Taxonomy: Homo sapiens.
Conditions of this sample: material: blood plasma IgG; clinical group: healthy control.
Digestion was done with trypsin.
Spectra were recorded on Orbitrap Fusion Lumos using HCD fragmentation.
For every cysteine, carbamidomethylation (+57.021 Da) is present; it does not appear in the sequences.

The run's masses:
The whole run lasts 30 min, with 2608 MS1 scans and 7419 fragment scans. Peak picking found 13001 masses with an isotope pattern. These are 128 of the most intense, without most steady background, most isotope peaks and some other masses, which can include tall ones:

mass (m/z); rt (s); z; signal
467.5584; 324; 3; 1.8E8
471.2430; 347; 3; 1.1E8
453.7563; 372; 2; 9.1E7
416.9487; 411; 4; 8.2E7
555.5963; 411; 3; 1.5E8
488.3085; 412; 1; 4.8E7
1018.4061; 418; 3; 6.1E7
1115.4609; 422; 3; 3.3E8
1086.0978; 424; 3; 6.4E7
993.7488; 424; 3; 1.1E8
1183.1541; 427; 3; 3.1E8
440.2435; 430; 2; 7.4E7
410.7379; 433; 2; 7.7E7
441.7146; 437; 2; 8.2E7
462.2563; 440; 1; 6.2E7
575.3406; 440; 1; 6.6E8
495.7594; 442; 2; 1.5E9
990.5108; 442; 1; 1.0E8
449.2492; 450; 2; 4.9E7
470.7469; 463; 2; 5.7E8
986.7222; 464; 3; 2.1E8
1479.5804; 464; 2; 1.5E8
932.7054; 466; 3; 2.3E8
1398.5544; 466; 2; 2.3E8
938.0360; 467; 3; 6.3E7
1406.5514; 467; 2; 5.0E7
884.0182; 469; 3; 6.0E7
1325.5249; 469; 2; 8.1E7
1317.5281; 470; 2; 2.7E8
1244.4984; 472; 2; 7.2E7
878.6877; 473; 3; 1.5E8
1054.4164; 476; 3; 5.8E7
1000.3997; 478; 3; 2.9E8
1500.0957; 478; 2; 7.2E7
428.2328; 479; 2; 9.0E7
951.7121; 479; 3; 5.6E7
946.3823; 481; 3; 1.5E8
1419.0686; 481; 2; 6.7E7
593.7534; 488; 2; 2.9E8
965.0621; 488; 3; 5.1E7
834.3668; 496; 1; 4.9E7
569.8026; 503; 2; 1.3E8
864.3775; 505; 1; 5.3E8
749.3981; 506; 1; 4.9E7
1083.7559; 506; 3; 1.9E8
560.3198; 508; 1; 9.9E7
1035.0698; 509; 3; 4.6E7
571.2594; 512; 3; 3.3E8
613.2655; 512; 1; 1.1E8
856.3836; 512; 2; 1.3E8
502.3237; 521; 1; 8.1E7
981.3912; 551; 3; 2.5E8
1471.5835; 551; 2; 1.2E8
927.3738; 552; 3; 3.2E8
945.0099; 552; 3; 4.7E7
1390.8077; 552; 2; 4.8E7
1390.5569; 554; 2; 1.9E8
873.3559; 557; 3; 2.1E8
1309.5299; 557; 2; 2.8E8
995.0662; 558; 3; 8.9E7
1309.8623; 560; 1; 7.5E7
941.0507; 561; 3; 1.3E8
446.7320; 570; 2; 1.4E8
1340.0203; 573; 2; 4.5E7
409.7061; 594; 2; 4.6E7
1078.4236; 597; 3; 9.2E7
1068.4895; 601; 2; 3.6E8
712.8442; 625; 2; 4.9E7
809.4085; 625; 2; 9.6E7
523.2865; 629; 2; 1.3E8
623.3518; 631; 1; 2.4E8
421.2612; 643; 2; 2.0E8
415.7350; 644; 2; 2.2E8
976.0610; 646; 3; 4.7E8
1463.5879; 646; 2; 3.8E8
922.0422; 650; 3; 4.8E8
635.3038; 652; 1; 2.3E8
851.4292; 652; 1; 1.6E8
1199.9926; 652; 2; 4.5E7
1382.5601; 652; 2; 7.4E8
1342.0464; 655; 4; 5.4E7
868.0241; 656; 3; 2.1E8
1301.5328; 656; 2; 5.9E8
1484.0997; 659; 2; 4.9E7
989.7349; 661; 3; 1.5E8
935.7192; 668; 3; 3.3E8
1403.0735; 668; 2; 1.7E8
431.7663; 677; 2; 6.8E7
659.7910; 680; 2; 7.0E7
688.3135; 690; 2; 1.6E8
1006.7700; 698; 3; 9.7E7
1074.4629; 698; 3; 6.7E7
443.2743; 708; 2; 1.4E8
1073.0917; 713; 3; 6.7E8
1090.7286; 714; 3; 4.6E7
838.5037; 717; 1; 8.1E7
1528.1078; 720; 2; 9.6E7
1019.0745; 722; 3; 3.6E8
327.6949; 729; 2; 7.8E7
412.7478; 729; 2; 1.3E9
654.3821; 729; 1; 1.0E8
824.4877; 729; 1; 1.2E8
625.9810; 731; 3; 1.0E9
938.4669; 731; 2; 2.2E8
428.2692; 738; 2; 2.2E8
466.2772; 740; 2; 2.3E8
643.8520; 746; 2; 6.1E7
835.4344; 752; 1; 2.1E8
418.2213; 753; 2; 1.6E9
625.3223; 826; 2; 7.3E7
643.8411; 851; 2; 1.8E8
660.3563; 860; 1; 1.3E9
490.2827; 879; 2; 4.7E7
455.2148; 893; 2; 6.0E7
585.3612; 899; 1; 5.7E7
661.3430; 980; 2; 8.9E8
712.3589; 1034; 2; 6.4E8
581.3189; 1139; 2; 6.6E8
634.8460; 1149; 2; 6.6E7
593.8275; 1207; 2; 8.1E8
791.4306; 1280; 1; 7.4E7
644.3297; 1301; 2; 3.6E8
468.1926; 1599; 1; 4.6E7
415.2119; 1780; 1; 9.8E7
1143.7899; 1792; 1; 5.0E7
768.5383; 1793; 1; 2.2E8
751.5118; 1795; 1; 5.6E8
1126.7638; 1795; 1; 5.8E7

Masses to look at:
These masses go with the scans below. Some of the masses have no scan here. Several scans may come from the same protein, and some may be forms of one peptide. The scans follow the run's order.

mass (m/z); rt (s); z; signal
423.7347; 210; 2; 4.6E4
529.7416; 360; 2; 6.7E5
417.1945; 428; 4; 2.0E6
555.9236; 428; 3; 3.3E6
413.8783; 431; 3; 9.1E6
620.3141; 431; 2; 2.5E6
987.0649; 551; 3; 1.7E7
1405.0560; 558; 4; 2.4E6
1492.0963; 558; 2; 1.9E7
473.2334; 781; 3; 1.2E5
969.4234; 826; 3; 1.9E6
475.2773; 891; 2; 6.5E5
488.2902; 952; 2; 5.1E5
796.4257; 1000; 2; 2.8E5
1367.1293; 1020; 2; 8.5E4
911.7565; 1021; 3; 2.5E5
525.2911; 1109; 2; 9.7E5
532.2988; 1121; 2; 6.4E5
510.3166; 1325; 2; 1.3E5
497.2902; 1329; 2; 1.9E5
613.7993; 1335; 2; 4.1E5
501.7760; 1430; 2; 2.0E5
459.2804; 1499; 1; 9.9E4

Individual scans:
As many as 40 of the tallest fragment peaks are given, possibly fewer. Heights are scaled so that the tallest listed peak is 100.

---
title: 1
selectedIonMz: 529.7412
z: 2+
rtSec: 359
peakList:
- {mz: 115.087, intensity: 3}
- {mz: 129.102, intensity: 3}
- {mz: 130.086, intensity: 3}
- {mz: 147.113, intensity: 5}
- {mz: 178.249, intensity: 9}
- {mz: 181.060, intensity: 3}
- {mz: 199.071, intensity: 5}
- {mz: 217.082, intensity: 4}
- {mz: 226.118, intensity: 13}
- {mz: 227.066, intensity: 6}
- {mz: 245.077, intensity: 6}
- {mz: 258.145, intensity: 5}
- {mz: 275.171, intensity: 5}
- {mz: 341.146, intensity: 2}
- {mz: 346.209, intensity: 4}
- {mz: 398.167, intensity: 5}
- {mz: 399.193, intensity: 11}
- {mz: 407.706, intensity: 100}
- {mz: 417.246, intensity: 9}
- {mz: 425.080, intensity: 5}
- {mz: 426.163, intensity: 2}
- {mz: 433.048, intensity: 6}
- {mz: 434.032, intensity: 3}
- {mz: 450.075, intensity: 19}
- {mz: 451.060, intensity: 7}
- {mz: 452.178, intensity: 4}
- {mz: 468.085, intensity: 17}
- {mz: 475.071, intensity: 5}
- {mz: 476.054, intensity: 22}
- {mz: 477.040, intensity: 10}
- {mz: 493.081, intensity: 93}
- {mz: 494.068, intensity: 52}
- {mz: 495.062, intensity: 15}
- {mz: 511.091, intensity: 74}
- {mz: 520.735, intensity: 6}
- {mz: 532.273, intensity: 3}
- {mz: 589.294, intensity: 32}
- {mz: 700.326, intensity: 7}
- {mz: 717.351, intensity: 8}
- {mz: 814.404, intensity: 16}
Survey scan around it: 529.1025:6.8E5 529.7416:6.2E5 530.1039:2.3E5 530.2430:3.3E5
Peaks accounted for:
- y1 +K, 147.11
- y2 +Q, 275.17
- y3 +A, 346.21
- y4 +A, 417.25
- y5 +D, 532.27
- y6 +G, 589.29
- y7 +Q, 717.35
- y8 +P, 814.40
- y8 2+, 407.71
- b2 +ED, 245.08
- y1-H2O, 129.10
- y1-NH3, 130.09
- y2-NH3, 258.15
- y7-NH3, 700.33
- y8-NH3 2+, 399.19
- b2-H2O, 227.07
- b4-H2O, 452.18
- a2, 217.08
- precursor-H2O 2+, 520.74
- int. DPQ, 341.15
- int. DPQG, 398.17
Interpretation: EDPQGDAAQK
Assignment confidence: very high
From: Alpha-1-antitrypsin (SERPINA1, P01009)

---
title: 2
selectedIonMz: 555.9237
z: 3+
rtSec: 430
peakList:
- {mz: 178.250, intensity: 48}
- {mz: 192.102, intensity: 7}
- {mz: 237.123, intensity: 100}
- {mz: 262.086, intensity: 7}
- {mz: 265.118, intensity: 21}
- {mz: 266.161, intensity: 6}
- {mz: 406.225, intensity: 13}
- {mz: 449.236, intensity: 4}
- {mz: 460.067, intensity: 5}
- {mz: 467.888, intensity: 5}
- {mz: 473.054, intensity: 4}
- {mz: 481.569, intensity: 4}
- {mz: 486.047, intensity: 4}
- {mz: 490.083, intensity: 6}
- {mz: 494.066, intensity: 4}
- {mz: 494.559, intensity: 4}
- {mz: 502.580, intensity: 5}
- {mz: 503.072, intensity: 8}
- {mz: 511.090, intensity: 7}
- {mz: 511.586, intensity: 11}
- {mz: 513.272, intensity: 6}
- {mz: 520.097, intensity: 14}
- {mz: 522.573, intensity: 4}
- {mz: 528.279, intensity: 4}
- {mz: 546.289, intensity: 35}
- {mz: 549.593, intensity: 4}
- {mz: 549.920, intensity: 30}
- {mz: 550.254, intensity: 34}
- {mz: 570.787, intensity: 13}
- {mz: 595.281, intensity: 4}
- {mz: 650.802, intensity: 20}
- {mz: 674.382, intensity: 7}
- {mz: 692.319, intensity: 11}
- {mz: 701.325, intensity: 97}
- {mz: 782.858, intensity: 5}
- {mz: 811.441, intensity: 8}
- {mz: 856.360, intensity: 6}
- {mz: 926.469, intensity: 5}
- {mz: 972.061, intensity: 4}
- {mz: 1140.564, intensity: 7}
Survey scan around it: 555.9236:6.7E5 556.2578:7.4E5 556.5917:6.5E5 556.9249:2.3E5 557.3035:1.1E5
Peaks accounted for:
- y4, 449.24
- y5 +P, 546.29
- y6 +K, 674.38
- y7 +H, 811.44
- y7 2+, 406.23
- y8 +D, 926.47
- y9 2+ +V, 513.27
- y10 +N(deam), 1140.56
- y10 2+, 570.79
- y11 2+ +C, 650.80
- y12 2+ +T, 701.33
- y12 3+, 467.89
- y13 2+ +Y, 782.86
- b2 +TY, 265.12
- y5-H2O, 528.28
- y12-H2O 2+, 692.32
- a2, 237.12
- precursor-H2O 3+, 549.92
- int. TC, 262.09
- int. HK, 266.16
- precursor-H2O 3+ iso1, 550.25
Interpretation: TYTCN(deam)VDHKPSNTK
Assignment confidence: very high
From: Immunoglobulin heavy constant gamma 2 (IGHG2, P01859) (or a close relative)

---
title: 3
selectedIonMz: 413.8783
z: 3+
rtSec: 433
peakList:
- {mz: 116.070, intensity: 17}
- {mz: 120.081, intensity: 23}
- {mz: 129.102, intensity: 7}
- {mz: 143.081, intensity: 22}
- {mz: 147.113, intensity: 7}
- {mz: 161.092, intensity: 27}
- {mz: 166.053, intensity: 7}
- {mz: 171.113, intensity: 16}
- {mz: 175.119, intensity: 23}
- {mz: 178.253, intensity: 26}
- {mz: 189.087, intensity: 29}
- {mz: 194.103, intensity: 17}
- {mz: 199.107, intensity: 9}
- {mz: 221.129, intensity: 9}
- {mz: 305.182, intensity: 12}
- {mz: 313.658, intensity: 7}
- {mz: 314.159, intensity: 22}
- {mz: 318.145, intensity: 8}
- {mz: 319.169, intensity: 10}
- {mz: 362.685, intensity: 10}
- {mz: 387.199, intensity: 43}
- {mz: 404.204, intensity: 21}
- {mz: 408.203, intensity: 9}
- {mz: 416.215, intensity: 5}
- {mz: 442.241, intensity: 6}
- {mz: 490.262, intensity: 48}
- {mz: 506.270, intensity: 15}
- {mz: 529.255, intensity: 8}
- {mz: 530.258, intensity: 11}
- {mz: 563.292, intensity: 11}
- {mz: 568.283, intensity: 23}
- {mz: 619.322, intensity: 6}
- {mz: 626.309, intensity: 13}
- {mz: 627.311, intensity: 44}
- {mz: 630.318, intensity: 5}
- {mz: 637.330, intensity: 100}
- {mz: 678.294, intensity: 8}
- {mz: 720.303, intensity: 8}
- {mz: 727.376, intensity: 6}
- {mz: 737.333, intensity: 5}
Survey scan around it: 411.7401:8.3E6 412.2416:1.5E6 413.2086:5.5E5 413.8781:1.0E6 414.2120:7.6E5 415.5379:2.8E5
Peaks accounted for:
- y1 +R, 175.12
- y3 +PD, 387.20
- y3 2+, 194.10
- y6 +SGV, 630.32
- y7 +P, 727.38
- y8 2+ +R, 442.24
- y9 2+ +Q, 506.27
- y10 2+ +N, 563.29
- b7-NH3, 737.33
- precursor-NH3 3+, 408.20
Interpretation: NNQRPSGVPDR
Assignment confidence: very high
From: Immunoglobulin lambda variable 1-44 (IGLV1-44, P01699) (or a close relative)

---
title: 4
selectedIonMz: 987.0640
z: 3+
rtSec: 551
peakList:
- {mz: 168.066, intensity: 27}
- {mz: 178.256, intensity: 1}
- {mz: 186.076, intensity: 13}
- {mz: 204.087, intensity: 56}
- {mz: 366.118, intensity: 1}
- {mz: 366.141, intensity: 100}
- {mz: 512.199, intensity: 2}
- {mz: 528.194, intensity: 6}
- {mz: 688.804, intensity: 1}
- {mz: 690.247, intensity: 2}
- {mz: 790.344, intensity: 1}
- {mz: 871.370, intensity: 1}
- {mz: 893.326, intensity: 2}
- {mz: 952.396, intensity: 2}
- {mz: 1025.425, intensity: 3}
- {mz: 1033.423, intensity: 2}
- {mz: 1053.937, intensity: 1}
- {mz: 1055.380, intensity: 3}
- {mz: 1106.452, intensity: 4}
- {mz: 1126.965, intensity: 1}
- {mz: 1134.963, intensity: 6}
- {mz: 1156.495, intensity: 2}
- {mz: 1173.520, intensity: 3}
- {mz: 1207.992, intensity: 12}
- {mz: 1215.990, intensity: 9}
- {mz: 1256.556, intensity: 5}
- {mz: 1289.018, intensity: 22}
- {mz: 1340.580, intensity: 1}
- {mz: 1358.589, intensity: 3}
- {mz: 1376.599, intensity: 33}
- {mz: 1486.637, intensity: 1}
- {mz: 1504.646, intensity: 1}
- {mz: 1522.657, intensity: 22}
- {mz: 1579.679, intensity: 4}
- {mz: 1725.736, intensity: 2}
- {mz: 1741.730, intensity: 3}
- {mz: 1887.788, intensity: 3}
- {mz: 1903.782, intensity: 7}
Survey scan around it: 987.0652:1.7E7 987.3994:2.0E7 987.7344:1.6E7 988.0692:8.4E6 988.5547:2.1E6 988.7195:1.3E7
Peaks accounted for: nothing assigned
Interpretation: unknown

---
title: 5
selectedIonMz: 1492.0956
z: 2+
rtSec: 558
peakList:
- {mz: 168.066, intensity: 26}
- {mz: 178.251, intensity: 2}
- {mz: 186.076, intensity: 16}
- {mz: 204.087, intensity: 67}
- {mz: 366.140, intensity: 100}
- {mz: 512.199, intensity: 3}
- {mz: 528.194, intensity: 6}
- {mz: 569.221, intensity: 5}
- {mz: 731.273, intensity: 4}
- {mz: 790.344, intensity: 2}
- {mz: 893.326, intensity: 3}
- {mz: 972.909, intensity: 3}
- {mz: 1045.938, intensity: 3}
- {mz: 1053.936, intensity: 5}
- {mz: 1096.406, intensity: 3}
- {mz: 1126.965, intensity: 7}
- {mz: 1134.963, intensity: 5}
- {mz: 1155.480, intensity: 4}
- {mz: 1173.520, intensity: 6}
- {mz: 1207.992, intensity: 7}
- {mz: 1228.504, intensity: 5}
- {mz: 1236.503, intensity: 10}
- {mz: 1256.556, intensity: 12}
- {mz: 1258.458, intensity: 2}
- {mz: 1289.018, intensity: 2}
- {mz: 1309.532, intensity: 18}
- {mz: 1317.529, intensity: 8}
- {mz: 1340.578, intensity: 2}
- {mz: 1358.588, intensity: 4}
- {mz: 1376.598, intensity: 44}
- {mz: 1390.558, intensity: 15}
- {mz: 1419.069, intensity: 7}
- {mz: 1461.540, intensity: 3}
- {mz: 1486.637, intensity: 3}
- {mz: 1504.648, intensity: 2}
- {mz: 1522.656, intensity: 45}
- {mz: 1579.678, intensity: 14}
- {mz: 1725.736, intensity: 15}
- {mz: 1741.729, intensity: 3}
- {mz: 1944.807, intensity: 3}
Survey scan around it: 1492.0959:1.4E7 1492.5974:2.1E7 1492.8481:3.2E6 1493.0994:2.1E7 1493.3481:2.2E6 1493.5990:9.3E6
Peaks accounted for: nothing assigned
Interpretation: none found

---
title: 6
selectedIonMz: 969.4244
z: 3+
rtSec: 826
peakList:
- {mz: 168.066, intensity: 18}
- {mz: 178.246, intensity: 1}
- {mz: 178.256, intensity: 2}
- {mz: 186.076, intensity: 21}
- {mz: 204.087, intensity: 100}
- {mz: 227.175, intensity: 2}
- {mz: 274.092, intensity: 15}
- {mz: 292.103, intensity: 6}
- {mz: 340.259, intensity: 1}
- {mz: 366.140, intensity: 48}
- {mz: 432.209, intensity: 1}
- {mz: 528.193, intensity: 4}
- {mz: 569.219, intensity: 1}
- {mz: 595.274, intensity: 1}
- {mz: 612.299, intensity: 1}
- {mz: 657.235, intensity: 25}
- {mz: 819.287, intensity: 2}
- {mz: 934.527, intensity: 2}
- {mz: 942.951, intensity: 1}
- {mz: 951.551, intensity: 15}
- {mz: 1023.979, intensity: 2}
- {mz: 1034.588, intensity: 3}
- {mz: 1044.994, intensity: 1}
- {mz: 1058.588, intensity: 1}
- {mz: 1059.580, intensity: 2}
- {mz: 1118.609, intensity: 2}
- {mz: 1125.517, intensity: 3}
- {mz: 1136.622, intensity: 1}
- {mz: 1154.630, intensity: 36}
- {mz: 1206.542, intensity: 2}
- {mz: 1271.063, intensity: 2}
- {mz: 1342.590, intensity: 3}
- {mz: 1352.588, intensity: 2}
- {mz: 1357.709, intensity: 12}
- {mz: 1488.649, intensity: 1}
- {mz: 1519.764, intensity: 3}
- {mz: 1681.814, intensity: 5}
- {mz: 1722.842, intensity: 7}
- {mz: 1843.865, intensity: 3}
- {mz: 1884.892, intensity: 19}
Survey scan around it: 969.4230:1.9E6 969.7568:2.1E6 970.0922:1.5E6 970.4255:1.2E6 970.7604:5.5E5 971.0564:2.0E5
Peaks accounted for: nothing assigned
Interpretation: no peptide assigned

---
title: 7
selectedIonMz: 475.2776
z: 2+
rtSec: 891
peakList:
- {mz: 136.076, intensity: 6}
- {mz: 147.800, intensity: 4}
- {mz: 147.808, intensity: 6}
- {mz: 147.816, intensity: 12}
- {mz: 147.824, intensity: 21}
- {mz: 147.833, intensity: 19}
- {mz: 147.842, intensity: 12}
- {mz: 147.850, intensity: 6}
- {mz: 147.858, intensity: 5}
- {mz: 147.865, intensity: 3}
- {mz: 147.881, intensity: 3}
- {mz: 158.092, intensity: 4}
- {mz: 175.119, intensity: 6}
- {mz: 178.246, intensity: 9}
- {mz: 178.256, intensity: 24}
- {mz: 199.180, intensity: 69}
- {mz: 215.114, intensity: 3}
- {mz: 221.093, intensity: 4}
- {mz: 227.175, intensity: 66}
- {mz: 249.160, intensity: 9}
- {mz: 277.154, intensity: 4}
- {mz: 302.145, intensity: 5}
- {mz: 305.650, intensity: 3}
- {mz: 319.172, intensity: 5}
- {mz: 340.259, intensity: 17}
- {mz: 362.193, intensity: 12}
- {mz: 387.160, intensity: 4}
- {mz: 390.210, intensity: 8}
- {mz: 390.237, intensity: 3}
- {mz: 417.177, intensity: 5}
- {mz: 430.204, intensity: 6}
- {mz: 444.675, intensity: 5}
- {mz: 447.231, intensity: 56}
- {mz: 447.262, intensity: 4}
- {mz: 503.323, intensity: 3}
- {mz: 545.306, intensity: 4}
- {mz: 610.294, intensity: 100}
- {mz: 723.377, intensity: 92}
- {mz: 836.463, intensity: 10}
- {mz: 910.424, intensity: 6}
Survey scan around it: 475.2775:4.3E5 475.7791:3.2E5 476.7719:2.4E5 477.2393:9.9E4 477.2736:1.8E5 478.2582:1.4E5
Peaks accounted for:
- y3 +YHK, 447.23
- y5 +YL, 723.38
- y5 2+, 362.19
- y6 +I, 836.46
- b2 +LI, 227.18
- b3 +Y, 390.24
- b4 +L, 503.32
- y3-NH3, 430.20
- a2, 199.18
- int. IY-CO, 249.16
- int. IY, 277.15
- imm. Y, 136.08
Interpretation: LIYLYHK
Assignment confidence: very low
Other candidates: IYLLSNAR - very low
The fragments do not clearly separate these candidates.

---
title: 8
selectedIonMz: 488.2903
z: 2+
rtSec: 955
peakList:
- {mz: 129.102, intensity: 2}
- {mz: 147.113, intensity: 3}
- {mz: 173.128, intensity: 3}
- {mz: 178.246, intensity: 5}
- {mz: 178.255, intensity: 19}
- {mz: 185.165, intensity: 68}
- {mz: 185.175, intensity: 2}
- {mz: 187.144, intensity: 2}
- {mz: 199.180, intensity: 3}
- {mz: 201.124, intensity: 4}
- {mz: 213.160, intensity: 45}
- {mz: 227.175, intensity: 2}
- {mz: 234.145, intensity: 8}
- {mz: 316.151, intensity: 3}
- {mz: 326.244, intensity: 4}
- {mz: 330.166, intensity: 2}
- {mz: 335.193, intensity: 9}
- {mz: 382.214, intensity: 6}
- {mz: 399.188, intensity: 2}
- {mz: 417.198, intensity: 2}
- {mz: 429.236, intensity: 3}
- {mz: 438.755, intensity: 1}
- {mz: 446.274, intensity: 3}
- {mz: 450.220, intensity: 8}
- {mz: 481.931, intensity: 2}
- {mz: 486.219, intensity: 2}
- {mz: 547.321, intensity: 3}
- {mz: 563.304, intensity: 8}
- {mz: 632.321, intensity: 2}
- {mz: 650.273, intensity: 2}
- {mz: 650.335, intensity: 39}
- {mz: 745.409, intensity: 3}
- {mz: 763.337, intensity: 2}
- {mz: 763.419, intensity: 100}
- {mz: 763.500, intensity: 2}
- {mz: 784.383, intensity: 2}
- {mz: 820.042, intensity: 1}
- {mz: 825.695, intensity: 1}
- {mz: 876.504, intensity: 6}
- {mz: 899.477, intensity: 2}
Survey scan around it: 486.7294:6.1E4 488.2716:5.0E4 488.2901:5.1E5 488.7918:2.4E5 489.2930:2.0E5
Peaks accounted for:
- y5, 563.30
- y6 +S, 650.34
- y7 +L, 763.42
- y7 2+, 382.21
- b2 +LV, 213.16
- b3 +L, 326.24
- y2-H2O, 201.12
- y6-H2O, 632.32
- y7-H2O, 745.41
- a2, 185.17
- int. LSSE, 417.20
Interpretation: LVLSSEKTV
Assignment confidence: low
From: Complement C3 (C3, P01024), if the peptide is right

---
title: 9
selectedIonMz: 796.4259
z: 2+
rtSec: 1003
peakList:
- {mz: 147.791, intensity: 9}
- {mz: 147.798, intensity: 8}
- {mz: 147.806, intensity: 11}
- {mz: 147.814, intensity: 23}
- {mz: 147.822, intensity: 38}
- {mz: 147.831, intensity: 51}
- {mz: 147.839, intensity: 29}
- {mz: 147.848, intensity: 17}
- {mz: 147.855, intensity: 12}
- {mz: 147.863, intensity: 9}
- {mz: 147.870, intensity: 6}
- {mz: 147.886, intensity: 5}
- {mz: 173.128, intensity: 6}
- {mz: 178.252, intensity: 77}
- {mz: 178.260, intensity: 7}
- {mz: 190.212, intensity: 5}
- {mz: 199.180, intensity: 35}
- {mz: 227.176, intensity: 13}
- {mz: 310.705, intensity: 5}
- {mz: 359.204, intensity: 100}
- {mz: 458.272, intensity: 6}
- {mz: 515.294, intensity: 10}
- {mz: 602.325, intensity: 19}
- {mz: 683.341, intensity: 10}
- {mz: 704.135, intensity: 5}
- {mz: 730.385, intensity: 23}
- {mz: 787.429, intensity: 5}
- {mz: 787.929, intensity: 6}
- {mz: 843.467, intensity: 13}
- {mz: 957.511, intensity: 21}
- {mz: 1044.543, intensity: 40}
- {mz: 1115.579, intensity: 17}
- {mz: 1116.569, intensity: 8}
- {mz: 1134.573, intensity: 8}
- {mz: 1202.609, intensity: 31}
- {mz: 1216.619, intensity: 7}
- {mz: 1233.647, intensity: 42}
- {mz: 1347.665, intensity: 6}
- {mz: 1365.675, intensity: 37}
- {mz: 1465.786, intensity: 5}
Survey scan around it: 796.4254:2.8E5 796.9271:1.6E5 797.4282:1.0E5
Peaks accounted for:
- y3 +PSR, 359.20
- y4 +V, 458.27
- y5 +G, 515.29
- y6 +S, 602.33
- y7 +Q, 730.39
- y8 +L, 843.47
- y9 +N, 957.51
- y10 +S, 1044.54
- y11 +A, 1115.58
- y12 +S, 1202.61
- y13 +Y, 1365.68
- y13 2+, 683.34
- b2 +LI, 227.18
- b11, 1134.57
- b12 +V, 1233.65
- y13-H2O, 1347.67
- b11-H2O, 1116.57
- b12-NH3, 1216.62
- a2, 199.18
Interpretation: LIYSASNLQSGVPSR
Assignment confidence: very high
From: Probable non-functional immunoglobulinn kappa variable 1-37 (IGKV1-37, A0A075B6S9)

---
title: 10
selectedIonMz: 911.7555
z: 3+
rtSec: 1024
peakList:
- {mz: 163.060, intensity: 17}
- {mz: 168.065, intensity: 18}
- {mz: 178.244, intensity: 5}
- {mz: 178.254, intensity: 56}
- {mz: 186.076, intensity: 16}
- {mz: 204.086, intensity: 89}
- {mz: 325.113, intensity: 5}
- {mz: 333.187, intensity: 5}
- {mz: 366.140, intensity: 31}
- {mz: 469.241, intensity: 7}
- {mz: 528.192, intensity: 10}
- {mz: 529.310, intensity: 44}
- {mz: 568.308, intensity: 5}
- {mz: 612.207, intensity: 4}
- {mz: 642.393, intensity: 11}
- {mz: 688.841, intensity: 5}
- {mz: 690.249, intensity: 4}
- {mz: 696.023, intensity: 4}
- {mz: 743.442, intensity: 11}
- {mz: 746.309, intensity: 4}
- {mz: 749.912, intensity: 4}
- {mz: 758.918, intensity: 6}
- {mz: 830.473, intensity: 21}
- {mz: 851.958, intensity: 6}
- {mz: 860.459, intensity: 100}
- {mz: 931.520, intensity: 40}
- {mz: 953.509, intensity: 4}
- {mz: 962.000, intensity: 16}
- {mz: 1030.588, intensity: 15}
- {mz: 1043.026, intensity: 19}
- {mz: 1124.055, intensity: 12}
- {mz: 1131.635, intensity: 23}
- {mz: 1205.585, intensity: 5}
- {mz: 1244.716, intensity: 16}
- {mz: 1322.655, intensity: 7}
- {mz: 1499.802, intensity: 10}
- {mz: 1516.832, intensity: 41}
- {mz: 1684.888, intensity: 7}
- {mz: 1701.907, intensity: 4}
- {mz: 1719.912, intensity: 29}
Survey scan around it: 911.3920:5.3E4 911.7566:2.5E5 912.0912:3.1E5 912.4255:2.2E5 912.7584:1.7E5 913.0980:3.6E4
Peaks accounted for:
- y3 +GTR, 333.19
- y5 +PV, 529.31
- y6 +L, 642.39
- y7 +T, 743.44
- y8 +S, 830.47
- y9 +T, 931.52
- y10 +V, 1030.59
- y11 +T, 1131.64
- y12 +L, 1244.72
- b5-H2O, 469.24
- b6-H2O, 568.31
- HexNAc-2H2O, 168.07
- HexNAc-H2O, 186.08
- HexNAc, 204.09
- HexHexNAc, 366.14
- Hex2HexNAc, 528.19
- Y0 2+, 758.92
- Y1 2+, 860.46
- Y2 2+, 962.00
- Y3 2+, 1043.03
- Y4 2+, 1124.06
- Y0, 1516.83
- Y1, 1719.91
Interpretation: N(HexNAc2Hex5)GTLTVTSTLPVGTR
Assignment confidence: high
From: Immunoglobulin epsilon heavy chain (P0DOX4) (or a close relative)

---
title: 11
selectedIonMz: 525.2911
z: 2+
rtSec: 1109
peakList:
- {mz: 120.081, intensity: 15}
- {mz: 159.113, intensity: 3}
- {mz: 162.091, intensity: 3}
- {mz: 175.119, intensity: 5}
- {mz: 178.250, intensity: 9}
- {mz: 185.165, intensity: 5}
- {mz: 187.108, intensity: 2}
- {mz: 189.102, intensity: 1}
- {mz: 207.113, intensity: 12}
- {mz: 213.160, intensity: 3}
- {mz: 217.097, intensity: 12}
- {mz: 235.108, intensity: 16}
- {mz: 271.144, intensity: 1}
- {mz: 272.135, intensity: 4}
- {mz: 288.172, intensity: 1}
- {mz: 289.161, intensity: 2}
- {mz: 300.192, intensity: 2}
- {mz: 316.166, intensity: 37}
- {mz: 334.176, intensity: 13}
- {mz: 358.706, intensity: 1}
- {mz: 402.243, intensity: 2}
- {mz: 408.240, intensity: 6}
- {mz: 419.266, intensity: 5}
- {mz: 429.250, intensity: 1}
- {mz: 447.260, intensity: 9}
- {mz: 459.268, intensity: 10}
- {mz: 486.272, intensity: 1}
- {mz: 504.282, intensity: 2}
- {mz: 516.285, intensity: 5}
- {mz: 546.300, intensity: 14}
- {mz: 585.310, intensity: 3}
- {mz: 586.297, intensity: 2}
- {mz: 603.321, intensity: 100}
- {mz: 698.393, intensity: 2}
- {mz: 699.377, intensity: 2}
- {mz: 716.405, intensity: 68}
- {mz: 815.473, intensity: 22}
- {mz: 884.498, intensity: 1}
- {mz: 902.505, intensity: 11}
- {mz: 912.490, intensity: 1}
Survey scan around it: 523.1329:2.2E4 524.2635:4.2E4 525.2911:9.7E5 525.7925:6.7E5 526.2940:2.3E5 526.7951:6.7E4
Peaks accounted for:
- y1 +R, 175.12
- y2 +N, 289.16
- y3 +L, 402.24
- y4 +G, 459.27
- y5 +S, 546.30
- y6 +G, 603.32
- y7 +L, 716.41
- y7 2+, 358.71
- y8 +V, 815.47
- y8 2+, 408.24
- y9 +S, 902.51
- b2 +FS, 235.11
- b3 +V, 334.18
- b4 +L, 447.26
- b5 +G, 504.28
- y2-NH3, 272.14
- y6-H2O, 585.31
- y6-NH3, 586.30
- y7-H2O, 698.39
- y7-NH3, 699.38
- y9-H2O, 884.50
- b2-H2O, 217.10
- b3-H2O, 316.17
- b4-H2O, 429.25
- b5-H2O, 486.27
- a2, 207.11
- a4, 419.27
- precursor-H2O 2+, 516.29
- int. SV-CO, 159.11
- int. VL-CO, 185.17
- int. SV, 187.11
- int. VL, 213.16
- int. SVL, 300.19
- imm. F, 120.08
Interpretation: FSVLGSGLNR
Assignment confidence: very high
From: Immunoglobulin lambda variable 9-49 (IGLV9-49, A0A0B4J1Y8)

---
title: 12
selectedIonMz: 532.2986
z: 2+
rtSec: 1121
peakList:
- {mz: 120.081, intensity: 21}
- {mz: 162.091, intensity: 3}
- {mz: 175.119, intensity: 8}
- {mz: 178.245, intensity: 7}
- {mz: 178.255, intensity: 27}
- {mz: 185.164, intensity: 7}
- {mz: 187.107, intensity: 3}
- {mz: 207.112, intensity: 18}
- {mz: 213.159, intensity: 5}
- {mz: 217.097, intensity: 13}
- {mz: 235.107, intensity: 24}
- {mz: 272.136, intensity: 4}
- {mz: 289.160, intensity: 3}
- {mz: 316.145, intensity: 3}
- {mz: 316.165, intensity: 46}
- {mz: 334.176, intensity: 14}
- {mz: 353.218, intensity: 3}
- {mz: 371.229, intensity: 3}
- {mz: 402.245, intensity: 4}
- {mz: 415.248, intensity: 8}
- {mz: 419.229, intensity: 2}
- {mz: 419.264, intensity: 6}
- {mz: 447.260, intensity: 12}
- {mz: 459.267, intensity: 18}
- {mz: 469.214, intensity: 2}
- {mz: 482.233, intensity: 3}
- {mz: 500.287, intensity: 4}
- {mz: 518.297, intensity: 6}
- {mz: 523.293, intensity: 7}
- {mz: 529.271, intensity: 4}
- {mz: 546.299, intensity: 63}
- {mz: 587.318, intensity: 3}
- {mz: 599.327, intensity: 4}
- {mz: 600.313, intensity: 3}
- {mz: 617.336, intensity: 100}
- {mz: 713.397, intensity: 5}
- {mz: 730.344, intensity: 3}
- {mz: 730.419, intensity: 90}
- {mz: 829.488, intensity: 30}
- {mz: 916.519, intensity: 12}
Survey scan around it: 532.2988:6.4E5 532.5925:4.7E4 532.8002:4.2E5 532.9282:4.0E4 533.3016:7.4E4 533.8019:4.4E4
Peaks accounted for: nothing assigned
Interpretation: no reliable match

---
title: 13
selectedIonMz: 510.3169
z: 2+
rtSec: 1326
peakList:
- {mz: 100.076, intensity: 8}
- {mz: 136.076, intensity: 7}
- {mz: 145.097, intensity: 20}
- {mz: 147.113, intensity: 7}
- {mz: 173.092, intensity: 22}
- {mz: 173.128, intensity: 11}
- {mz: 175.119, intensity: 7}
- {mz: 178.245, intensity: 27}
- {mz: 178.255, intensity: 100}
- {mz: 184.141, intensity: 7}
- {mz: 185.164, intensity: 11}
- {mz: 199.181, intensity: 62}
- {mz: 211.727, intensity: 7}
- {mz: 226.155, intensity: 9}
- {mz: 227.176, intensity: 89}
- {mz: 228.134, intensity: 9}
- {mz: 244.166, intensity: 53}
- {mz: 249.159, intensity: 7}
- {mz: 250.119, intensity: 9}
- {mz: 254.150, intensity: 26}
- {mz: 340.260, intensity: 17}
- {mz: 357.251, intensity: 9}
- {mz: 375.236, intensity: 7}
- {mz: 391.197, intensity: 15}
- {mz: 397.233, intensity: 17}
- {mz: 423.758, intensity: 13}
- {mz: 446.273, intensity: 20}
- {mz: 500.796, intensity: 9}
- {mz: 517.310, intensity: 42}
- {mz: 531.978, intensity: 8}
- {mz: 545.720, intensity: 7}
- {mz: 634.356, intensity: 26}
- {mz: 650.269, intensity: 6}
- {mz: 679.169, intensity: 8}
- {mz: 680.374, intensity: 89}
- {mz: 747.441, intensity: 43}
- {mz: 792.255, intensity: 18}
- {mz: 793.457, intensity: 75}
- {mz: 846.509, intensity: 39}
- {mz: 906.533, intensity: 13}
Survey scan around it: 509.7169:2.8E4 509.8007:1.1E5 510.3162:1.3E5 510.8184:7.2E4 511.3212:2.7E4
Peaks accounted for: nothing assigned
Interpretation: unassigned

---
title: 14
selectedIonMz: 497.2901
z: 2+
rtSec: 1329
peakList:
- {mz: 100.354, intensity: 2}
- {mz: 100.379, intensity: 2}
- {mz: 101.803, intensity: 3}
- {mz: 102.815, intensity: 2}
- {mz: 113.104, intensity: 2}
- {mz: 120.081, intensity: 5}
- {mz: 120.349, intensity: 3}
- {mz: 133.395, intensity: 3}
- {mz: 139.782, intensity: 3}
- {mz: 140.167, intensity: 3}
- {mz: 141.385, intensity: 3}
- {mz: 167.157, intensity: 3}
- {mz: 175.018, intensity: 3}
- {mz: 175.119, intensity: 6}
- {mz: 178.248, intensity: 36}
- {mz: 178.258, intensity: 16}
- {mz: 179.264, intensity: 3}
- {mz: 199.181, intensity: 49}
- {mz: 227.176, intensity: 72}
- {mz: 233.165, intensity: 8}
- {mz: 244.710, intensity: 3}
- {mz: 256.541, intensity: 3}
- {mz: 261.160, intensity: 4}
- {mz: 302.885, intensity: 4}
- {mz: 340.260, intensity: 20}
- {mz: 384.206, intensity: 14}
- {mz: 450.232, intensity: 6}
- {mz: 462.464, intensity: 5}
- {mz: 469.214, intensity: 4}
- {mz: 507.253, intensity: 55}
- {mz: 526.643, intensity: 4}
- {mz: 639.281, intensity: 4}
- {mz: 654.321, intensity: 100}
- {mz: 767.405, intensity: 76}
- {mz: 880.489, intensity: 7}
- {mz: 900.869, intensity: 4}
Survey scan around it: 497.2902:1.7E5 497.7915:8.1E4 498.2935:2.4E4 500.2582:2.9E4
Peaks accounted for: nothing assigned
Interpretation: not identified

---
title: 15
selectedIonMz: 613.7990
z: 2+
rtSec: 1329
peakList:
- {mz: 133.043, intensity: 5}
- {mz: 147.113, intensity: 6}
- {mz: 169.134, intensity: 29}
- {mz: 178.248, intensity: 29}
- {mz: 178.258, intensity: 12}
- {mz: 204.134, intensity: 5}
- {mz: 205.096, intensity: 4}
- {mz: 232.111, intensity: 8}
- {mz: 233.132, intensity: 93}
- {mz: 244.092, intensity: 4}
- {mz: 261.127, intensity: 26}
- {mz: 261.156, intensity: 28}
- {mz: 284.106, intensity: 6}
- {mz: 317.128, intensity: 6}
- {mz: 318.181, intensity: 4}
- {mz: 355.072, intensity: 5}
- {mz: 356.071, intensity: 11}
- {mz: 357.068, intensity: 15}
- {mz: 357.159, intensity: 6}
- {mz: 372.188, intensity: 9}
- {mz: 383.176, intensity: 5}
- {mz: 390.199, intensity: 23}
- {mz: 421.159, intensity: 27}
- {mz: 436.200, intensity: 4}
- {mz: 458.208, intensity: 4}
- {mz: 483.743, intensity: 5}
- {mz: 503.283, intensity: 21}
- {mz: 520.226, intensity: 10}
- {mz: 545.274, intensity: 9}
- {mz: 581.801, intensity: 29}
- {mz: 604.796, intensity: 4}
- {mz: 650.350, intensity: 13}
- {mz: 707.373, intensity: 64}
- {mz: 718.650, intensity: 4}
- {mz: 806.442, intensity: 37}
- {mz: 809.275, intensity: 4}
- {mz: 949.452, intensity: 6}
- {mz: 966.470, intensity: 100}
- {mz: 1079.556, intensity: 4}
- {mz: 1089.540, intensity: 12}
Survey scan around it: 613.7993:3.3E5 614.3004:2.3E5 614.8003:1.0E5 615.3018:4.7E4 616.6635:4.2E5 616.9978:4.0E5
Peaks accounted for:
- y1 +K, 147.11
- y2 +G, 204.13
- y3 +G, 261.16
- y4 +E, 390.20
- y5 +L, 503.28
- y6 +F, 650.35
- y7 +G, 707.37
- y8 +V, 806.44
- y9 +C, 966.47
- y9 2+, 483.74
- y10 +I, 1079.56
- b2 +M(ox)I, 261.13
- b3 +C, 421.16
- b4 +V, 520.23
- y4-H2O, 372.19
- y9-NH3, 949.45
- b3-CH4SO, 357.16
- a2, 233.13
- precursor-CH4SO 2+, 581.80
- precursor-H2O 2+, 604.80
- int. GF, 205.10
- int. EGG, 244.09
- int. CVG, 317.13
- int. GFL, 318.18
- imm. C(cam), 133.04
Interpretation: M(ox)ICVGFLEGGK
Assignment confidence: very high
From: Trypsin (P00761, Sus scrofa), a common contaminant

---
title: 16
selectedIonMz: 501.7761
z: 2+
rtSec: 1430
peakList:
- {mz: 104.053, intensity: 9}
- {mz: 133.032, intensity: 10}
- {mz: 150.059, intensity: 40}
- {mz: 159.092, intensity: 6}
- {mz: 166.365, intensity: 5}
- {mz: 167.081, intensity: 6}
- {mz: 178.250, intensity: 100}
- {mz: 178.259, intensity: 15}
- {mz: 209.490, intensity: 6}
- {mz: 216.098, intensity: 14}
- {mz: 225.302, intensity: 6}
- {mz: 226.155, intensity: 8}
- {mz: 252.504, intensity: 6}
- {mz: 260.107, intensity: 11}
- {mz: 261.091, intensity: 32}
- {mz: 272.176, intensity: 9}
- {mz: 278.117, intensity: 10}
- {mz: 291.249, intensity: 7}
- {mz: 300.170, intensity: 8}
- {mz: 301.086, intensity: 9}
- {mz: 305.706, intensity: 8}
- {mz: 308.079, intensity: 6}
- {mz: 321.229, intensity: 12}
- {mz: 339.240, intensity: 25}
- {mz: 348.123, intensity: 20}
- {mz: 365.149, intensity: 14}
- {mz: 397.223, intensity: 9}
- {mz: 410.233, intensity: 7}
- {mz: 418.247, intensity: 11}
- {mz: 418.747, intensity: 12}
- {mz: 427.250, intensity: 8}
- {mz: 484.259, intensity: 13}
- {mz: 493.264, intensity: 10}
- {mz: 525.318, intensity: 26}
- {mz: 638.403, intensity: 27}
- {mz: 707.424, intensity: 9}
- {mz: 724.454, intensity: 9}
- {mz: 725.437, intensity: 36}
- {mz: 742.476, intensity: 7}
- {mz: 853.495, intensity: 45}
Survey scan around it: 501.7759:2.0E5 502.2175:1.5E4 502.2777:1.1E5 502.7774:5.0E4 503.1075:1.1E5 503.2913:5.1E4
Peaks accounted for:
- y1 +M, 150.06
- y2 +Q, 278.12
- y3 +S, 365.15
- b2 +KP, 226.16
- b3 +I, 339.24
- b4 +W, 525.32
- b5 +L, 638.40
- b6 +S, 725.44
- b7 +Q, 853.50
- b7 2+, 427.25
- y2-H2O, 260.11
- y2-NH3, 261.09
- y3-NH3, 348.12
- b3-H2O, 321.23
- b6-H2O, 707.42
- b7-H2O 2+, 418.25
- precursor-NH3 2+, 493.26
- int. SQ, 216.10
- int. IW-CO, 272.18
- int. IW, 300.17
- int. PIW, 397.22
- imm. M, 104.05
- imm. W, 159.09
Interpretation: KPIWLSQM
Assignment confidence: very high
From: CD5 antigen-like (CD5L, O43866)

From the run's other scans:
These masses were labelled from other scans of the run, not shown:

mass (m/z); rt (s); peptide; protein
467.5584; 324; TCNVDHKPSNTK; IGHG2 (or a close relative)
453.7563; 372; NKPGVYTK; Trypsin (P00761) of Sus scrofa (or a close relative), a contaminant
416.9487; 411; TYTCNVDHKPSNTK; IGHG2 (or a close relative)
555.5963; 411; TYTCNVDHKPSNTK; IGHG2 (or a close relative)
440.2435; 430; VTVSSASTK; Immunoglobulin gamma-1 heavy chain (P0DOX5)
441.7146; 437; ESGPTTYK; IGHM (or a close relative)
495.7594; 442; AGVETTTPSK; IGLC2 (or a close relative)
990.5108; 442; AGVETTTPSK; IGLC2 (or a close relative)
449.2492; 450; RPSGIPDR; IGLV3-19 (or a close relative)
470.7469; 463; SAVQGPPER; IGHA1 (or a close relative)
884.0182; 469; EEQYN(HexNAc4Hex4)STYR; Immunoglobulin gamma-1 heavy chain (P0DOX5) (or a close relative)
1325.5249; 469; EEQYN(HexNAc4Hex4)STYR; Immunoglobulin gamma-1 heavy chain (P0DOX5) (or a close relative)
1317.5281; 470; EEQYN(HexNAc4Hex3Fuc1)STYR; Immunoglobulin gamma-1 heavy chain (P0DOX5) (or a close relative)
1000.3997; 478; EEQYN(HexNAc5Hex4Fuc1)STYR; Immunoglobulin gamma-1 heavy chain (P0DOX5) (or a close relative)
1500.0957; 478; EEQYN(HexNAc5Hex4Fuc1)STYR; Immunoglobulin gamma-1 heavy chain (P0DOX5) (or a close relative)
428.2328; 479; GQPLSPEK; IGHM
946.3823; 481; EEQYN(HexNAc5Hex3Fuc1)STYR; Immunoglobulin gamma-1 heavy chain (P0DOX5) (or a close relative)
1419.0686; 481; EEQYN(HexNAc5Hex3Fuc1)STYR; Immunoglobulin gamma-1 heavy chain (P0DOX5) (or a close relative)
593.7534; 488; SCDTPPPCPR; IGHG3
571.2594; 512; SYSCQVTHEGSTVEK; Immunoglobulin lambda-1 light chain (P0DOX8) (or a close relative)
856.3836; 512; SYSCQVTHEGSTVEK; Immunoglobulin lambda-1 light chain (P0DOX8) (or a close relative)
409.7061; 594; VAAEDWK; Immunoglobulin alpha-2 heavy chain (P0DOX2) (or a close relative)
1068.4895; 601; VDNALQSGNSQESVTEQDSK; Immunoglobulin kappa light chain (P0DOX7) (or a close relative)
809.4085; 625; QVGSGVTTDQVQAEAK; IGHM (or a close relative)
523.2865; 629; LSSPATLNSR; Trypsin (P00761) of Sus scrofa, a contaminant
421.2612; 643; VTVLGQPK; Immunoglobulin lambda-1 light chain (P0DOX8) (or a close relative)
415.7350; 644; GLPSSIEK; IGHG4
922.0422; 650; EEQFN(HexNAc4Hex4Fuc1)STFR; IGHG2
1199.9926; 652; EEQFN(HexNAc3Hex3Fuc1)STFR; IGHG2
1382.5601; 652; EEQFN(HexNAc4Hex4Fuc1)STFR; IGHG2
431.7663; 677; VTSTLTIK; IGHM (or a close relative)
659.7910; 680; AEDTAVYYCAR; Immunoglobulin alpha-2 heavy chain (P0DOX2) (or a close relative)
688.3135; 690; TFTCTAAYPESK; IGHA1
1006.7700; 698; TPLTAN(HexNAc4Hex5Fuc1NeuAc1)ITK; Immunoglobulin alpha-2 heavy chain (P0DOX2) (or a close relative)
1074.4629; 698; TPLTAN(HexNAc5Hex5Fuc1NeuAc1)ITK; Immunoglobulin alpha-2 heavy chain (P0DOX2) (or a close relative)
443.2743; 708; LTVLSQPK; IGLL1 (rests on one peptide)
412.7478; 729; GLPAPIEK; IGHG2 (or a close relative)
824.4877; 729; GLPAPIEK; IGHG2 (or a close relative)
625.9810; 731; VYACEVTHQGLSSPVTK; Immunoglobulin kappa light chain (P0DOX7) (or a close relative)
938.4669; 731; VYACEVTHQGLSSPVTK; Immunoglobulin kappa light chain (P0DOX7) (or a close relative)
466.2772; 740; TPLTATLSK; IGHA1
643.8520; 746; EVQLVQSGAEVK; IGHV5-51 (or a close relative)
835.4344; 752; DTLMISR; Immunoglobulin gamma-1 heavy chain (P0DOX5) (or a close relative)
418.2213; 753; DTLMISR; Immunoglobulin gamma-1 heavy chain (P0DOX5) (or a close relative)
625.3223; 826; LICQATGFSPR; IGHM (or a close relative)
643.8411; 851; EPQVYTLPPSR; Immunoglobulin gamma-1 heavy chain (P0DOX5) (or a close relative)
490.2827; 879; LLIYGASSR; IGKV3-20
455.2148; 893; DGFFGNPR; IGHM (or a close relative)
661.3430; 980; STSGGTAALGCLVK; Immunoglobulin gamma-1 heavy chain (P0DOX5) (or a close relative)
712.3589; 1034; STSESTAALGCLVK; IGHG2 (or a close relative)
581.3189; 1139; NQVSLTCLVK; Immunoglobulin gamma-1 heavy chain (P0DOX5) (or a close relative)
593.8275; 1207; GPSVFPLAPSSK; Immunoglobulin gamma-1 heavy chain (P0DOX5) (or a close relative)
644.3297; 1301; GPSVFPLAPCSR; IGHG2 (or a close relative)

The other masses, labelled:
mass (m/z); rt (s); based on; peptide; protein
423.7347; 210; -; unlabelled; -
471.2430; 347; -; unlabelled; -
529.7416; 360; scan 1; EDPQGDAAQK; SERPINA1
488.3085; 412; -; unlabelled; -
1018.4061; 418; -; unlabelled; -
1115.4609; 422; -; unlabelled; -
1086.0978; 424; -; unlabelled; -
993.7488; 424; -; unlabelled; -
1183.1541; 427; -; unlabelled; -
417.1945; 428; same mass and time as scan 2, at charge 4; TYTCN(deam)VDHKPSNTK; IGHG2 (or a close relative)
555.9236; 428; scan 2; TYTCN(deam)VDHKPSNTK; IGHG2 (or a close relative)
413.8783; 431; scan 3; NNQRPSGVPDR; IGLV1-44 (or a close relative)
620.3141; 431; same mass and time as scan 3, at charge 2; NNQRPSGVPDR; IGLV1-44 (or a close relative)
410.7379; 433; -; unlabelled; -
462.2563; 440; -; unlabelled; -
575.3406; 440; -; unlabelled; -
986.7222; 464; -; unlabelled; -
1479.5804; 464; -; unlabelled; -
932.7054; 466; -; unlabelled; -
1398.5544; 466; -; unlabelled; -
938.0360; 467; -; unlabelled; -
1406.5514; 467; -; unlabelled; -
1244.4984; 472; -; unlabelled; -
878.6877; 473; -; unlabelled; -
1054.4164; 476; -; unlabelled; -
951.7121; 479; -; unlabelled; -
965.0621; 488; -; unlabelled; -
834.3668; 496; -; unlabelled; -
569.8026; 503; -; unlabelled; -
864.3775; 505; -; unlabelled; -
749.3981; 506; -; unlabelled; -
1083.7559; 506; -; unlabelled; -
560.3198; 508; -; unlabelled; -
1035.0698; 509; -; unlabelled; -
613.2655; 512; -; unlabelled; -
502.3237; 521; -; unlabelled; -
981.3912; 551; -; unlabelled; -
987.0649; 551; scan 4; unlabelled; -
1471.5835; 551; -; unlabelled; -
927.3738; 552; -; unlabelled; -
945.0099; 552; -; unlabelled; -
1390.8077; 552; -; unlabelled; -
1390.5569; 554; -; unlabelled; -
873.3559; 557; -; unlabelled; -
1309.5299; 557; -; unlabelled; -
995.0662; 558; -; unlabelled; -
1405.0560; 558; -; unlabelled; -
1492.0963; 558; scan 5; unlabelled; -
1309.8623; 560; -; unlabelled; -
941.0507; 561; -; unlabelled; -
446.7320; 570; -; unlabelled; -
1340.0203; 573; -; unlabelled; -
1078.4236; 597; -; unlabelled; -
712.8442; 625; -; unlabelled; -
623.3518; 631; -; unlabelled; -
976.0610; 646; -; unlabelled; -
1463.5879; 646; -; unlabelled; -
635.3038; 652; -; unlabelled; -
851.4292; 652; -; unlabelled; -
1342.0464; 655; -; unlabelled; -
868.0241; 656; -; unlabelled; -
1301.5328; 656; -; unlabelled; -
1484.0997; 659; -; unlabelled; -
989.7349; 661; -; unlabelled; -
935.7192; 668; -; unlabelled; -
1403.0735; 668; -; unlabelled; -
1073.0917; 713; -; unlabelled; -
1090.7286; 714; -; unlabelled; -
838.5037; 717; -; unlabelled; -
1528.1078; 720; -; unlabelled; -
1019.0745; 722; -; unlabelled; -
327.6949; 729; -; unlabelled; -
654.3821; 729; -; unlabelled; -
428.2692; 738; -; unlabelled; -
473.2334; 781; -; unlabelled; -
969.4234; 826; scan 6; unlabelled; -
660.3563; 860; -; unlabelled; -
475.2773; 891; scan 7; LIYLYHK (only a guess); -
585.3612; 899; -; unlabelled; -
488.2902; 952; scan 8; LVLSSEKTV (uncertain); C3, if the peptide is right
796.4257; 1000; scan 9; LIYSASNLQSGVPSR; IGKV1-37
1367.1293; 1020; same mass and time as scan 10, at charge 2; N(HexNAc2Hex5)GTLTVTSTLPVGTR; Immunoglobulin epsilon heavy chain (P0DOX4) (or a close relative)
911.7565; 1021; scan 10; N(HexNAc2Hex5)GTLTVTSTLPVGTR; Immunoglobulin epsilon heavy chain (P0DOX4) (or a close relative)
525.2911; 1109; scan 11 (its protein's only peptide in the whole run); FSVLGSGLNR; IGLV9-49 (rests on one peptide)
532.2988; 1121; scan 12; unlabelled; -
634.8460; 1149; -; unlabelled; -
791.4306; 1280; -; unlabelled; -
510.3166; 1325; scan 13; unlabelled; -
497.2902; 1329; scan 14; unlabelled; -
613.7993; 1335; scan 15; M(ox)ICVGFLEGGK; Trypsin (P00761) of Sus scrofa, a contaminant
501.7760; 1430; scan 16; KPIWLSQM; CD5L
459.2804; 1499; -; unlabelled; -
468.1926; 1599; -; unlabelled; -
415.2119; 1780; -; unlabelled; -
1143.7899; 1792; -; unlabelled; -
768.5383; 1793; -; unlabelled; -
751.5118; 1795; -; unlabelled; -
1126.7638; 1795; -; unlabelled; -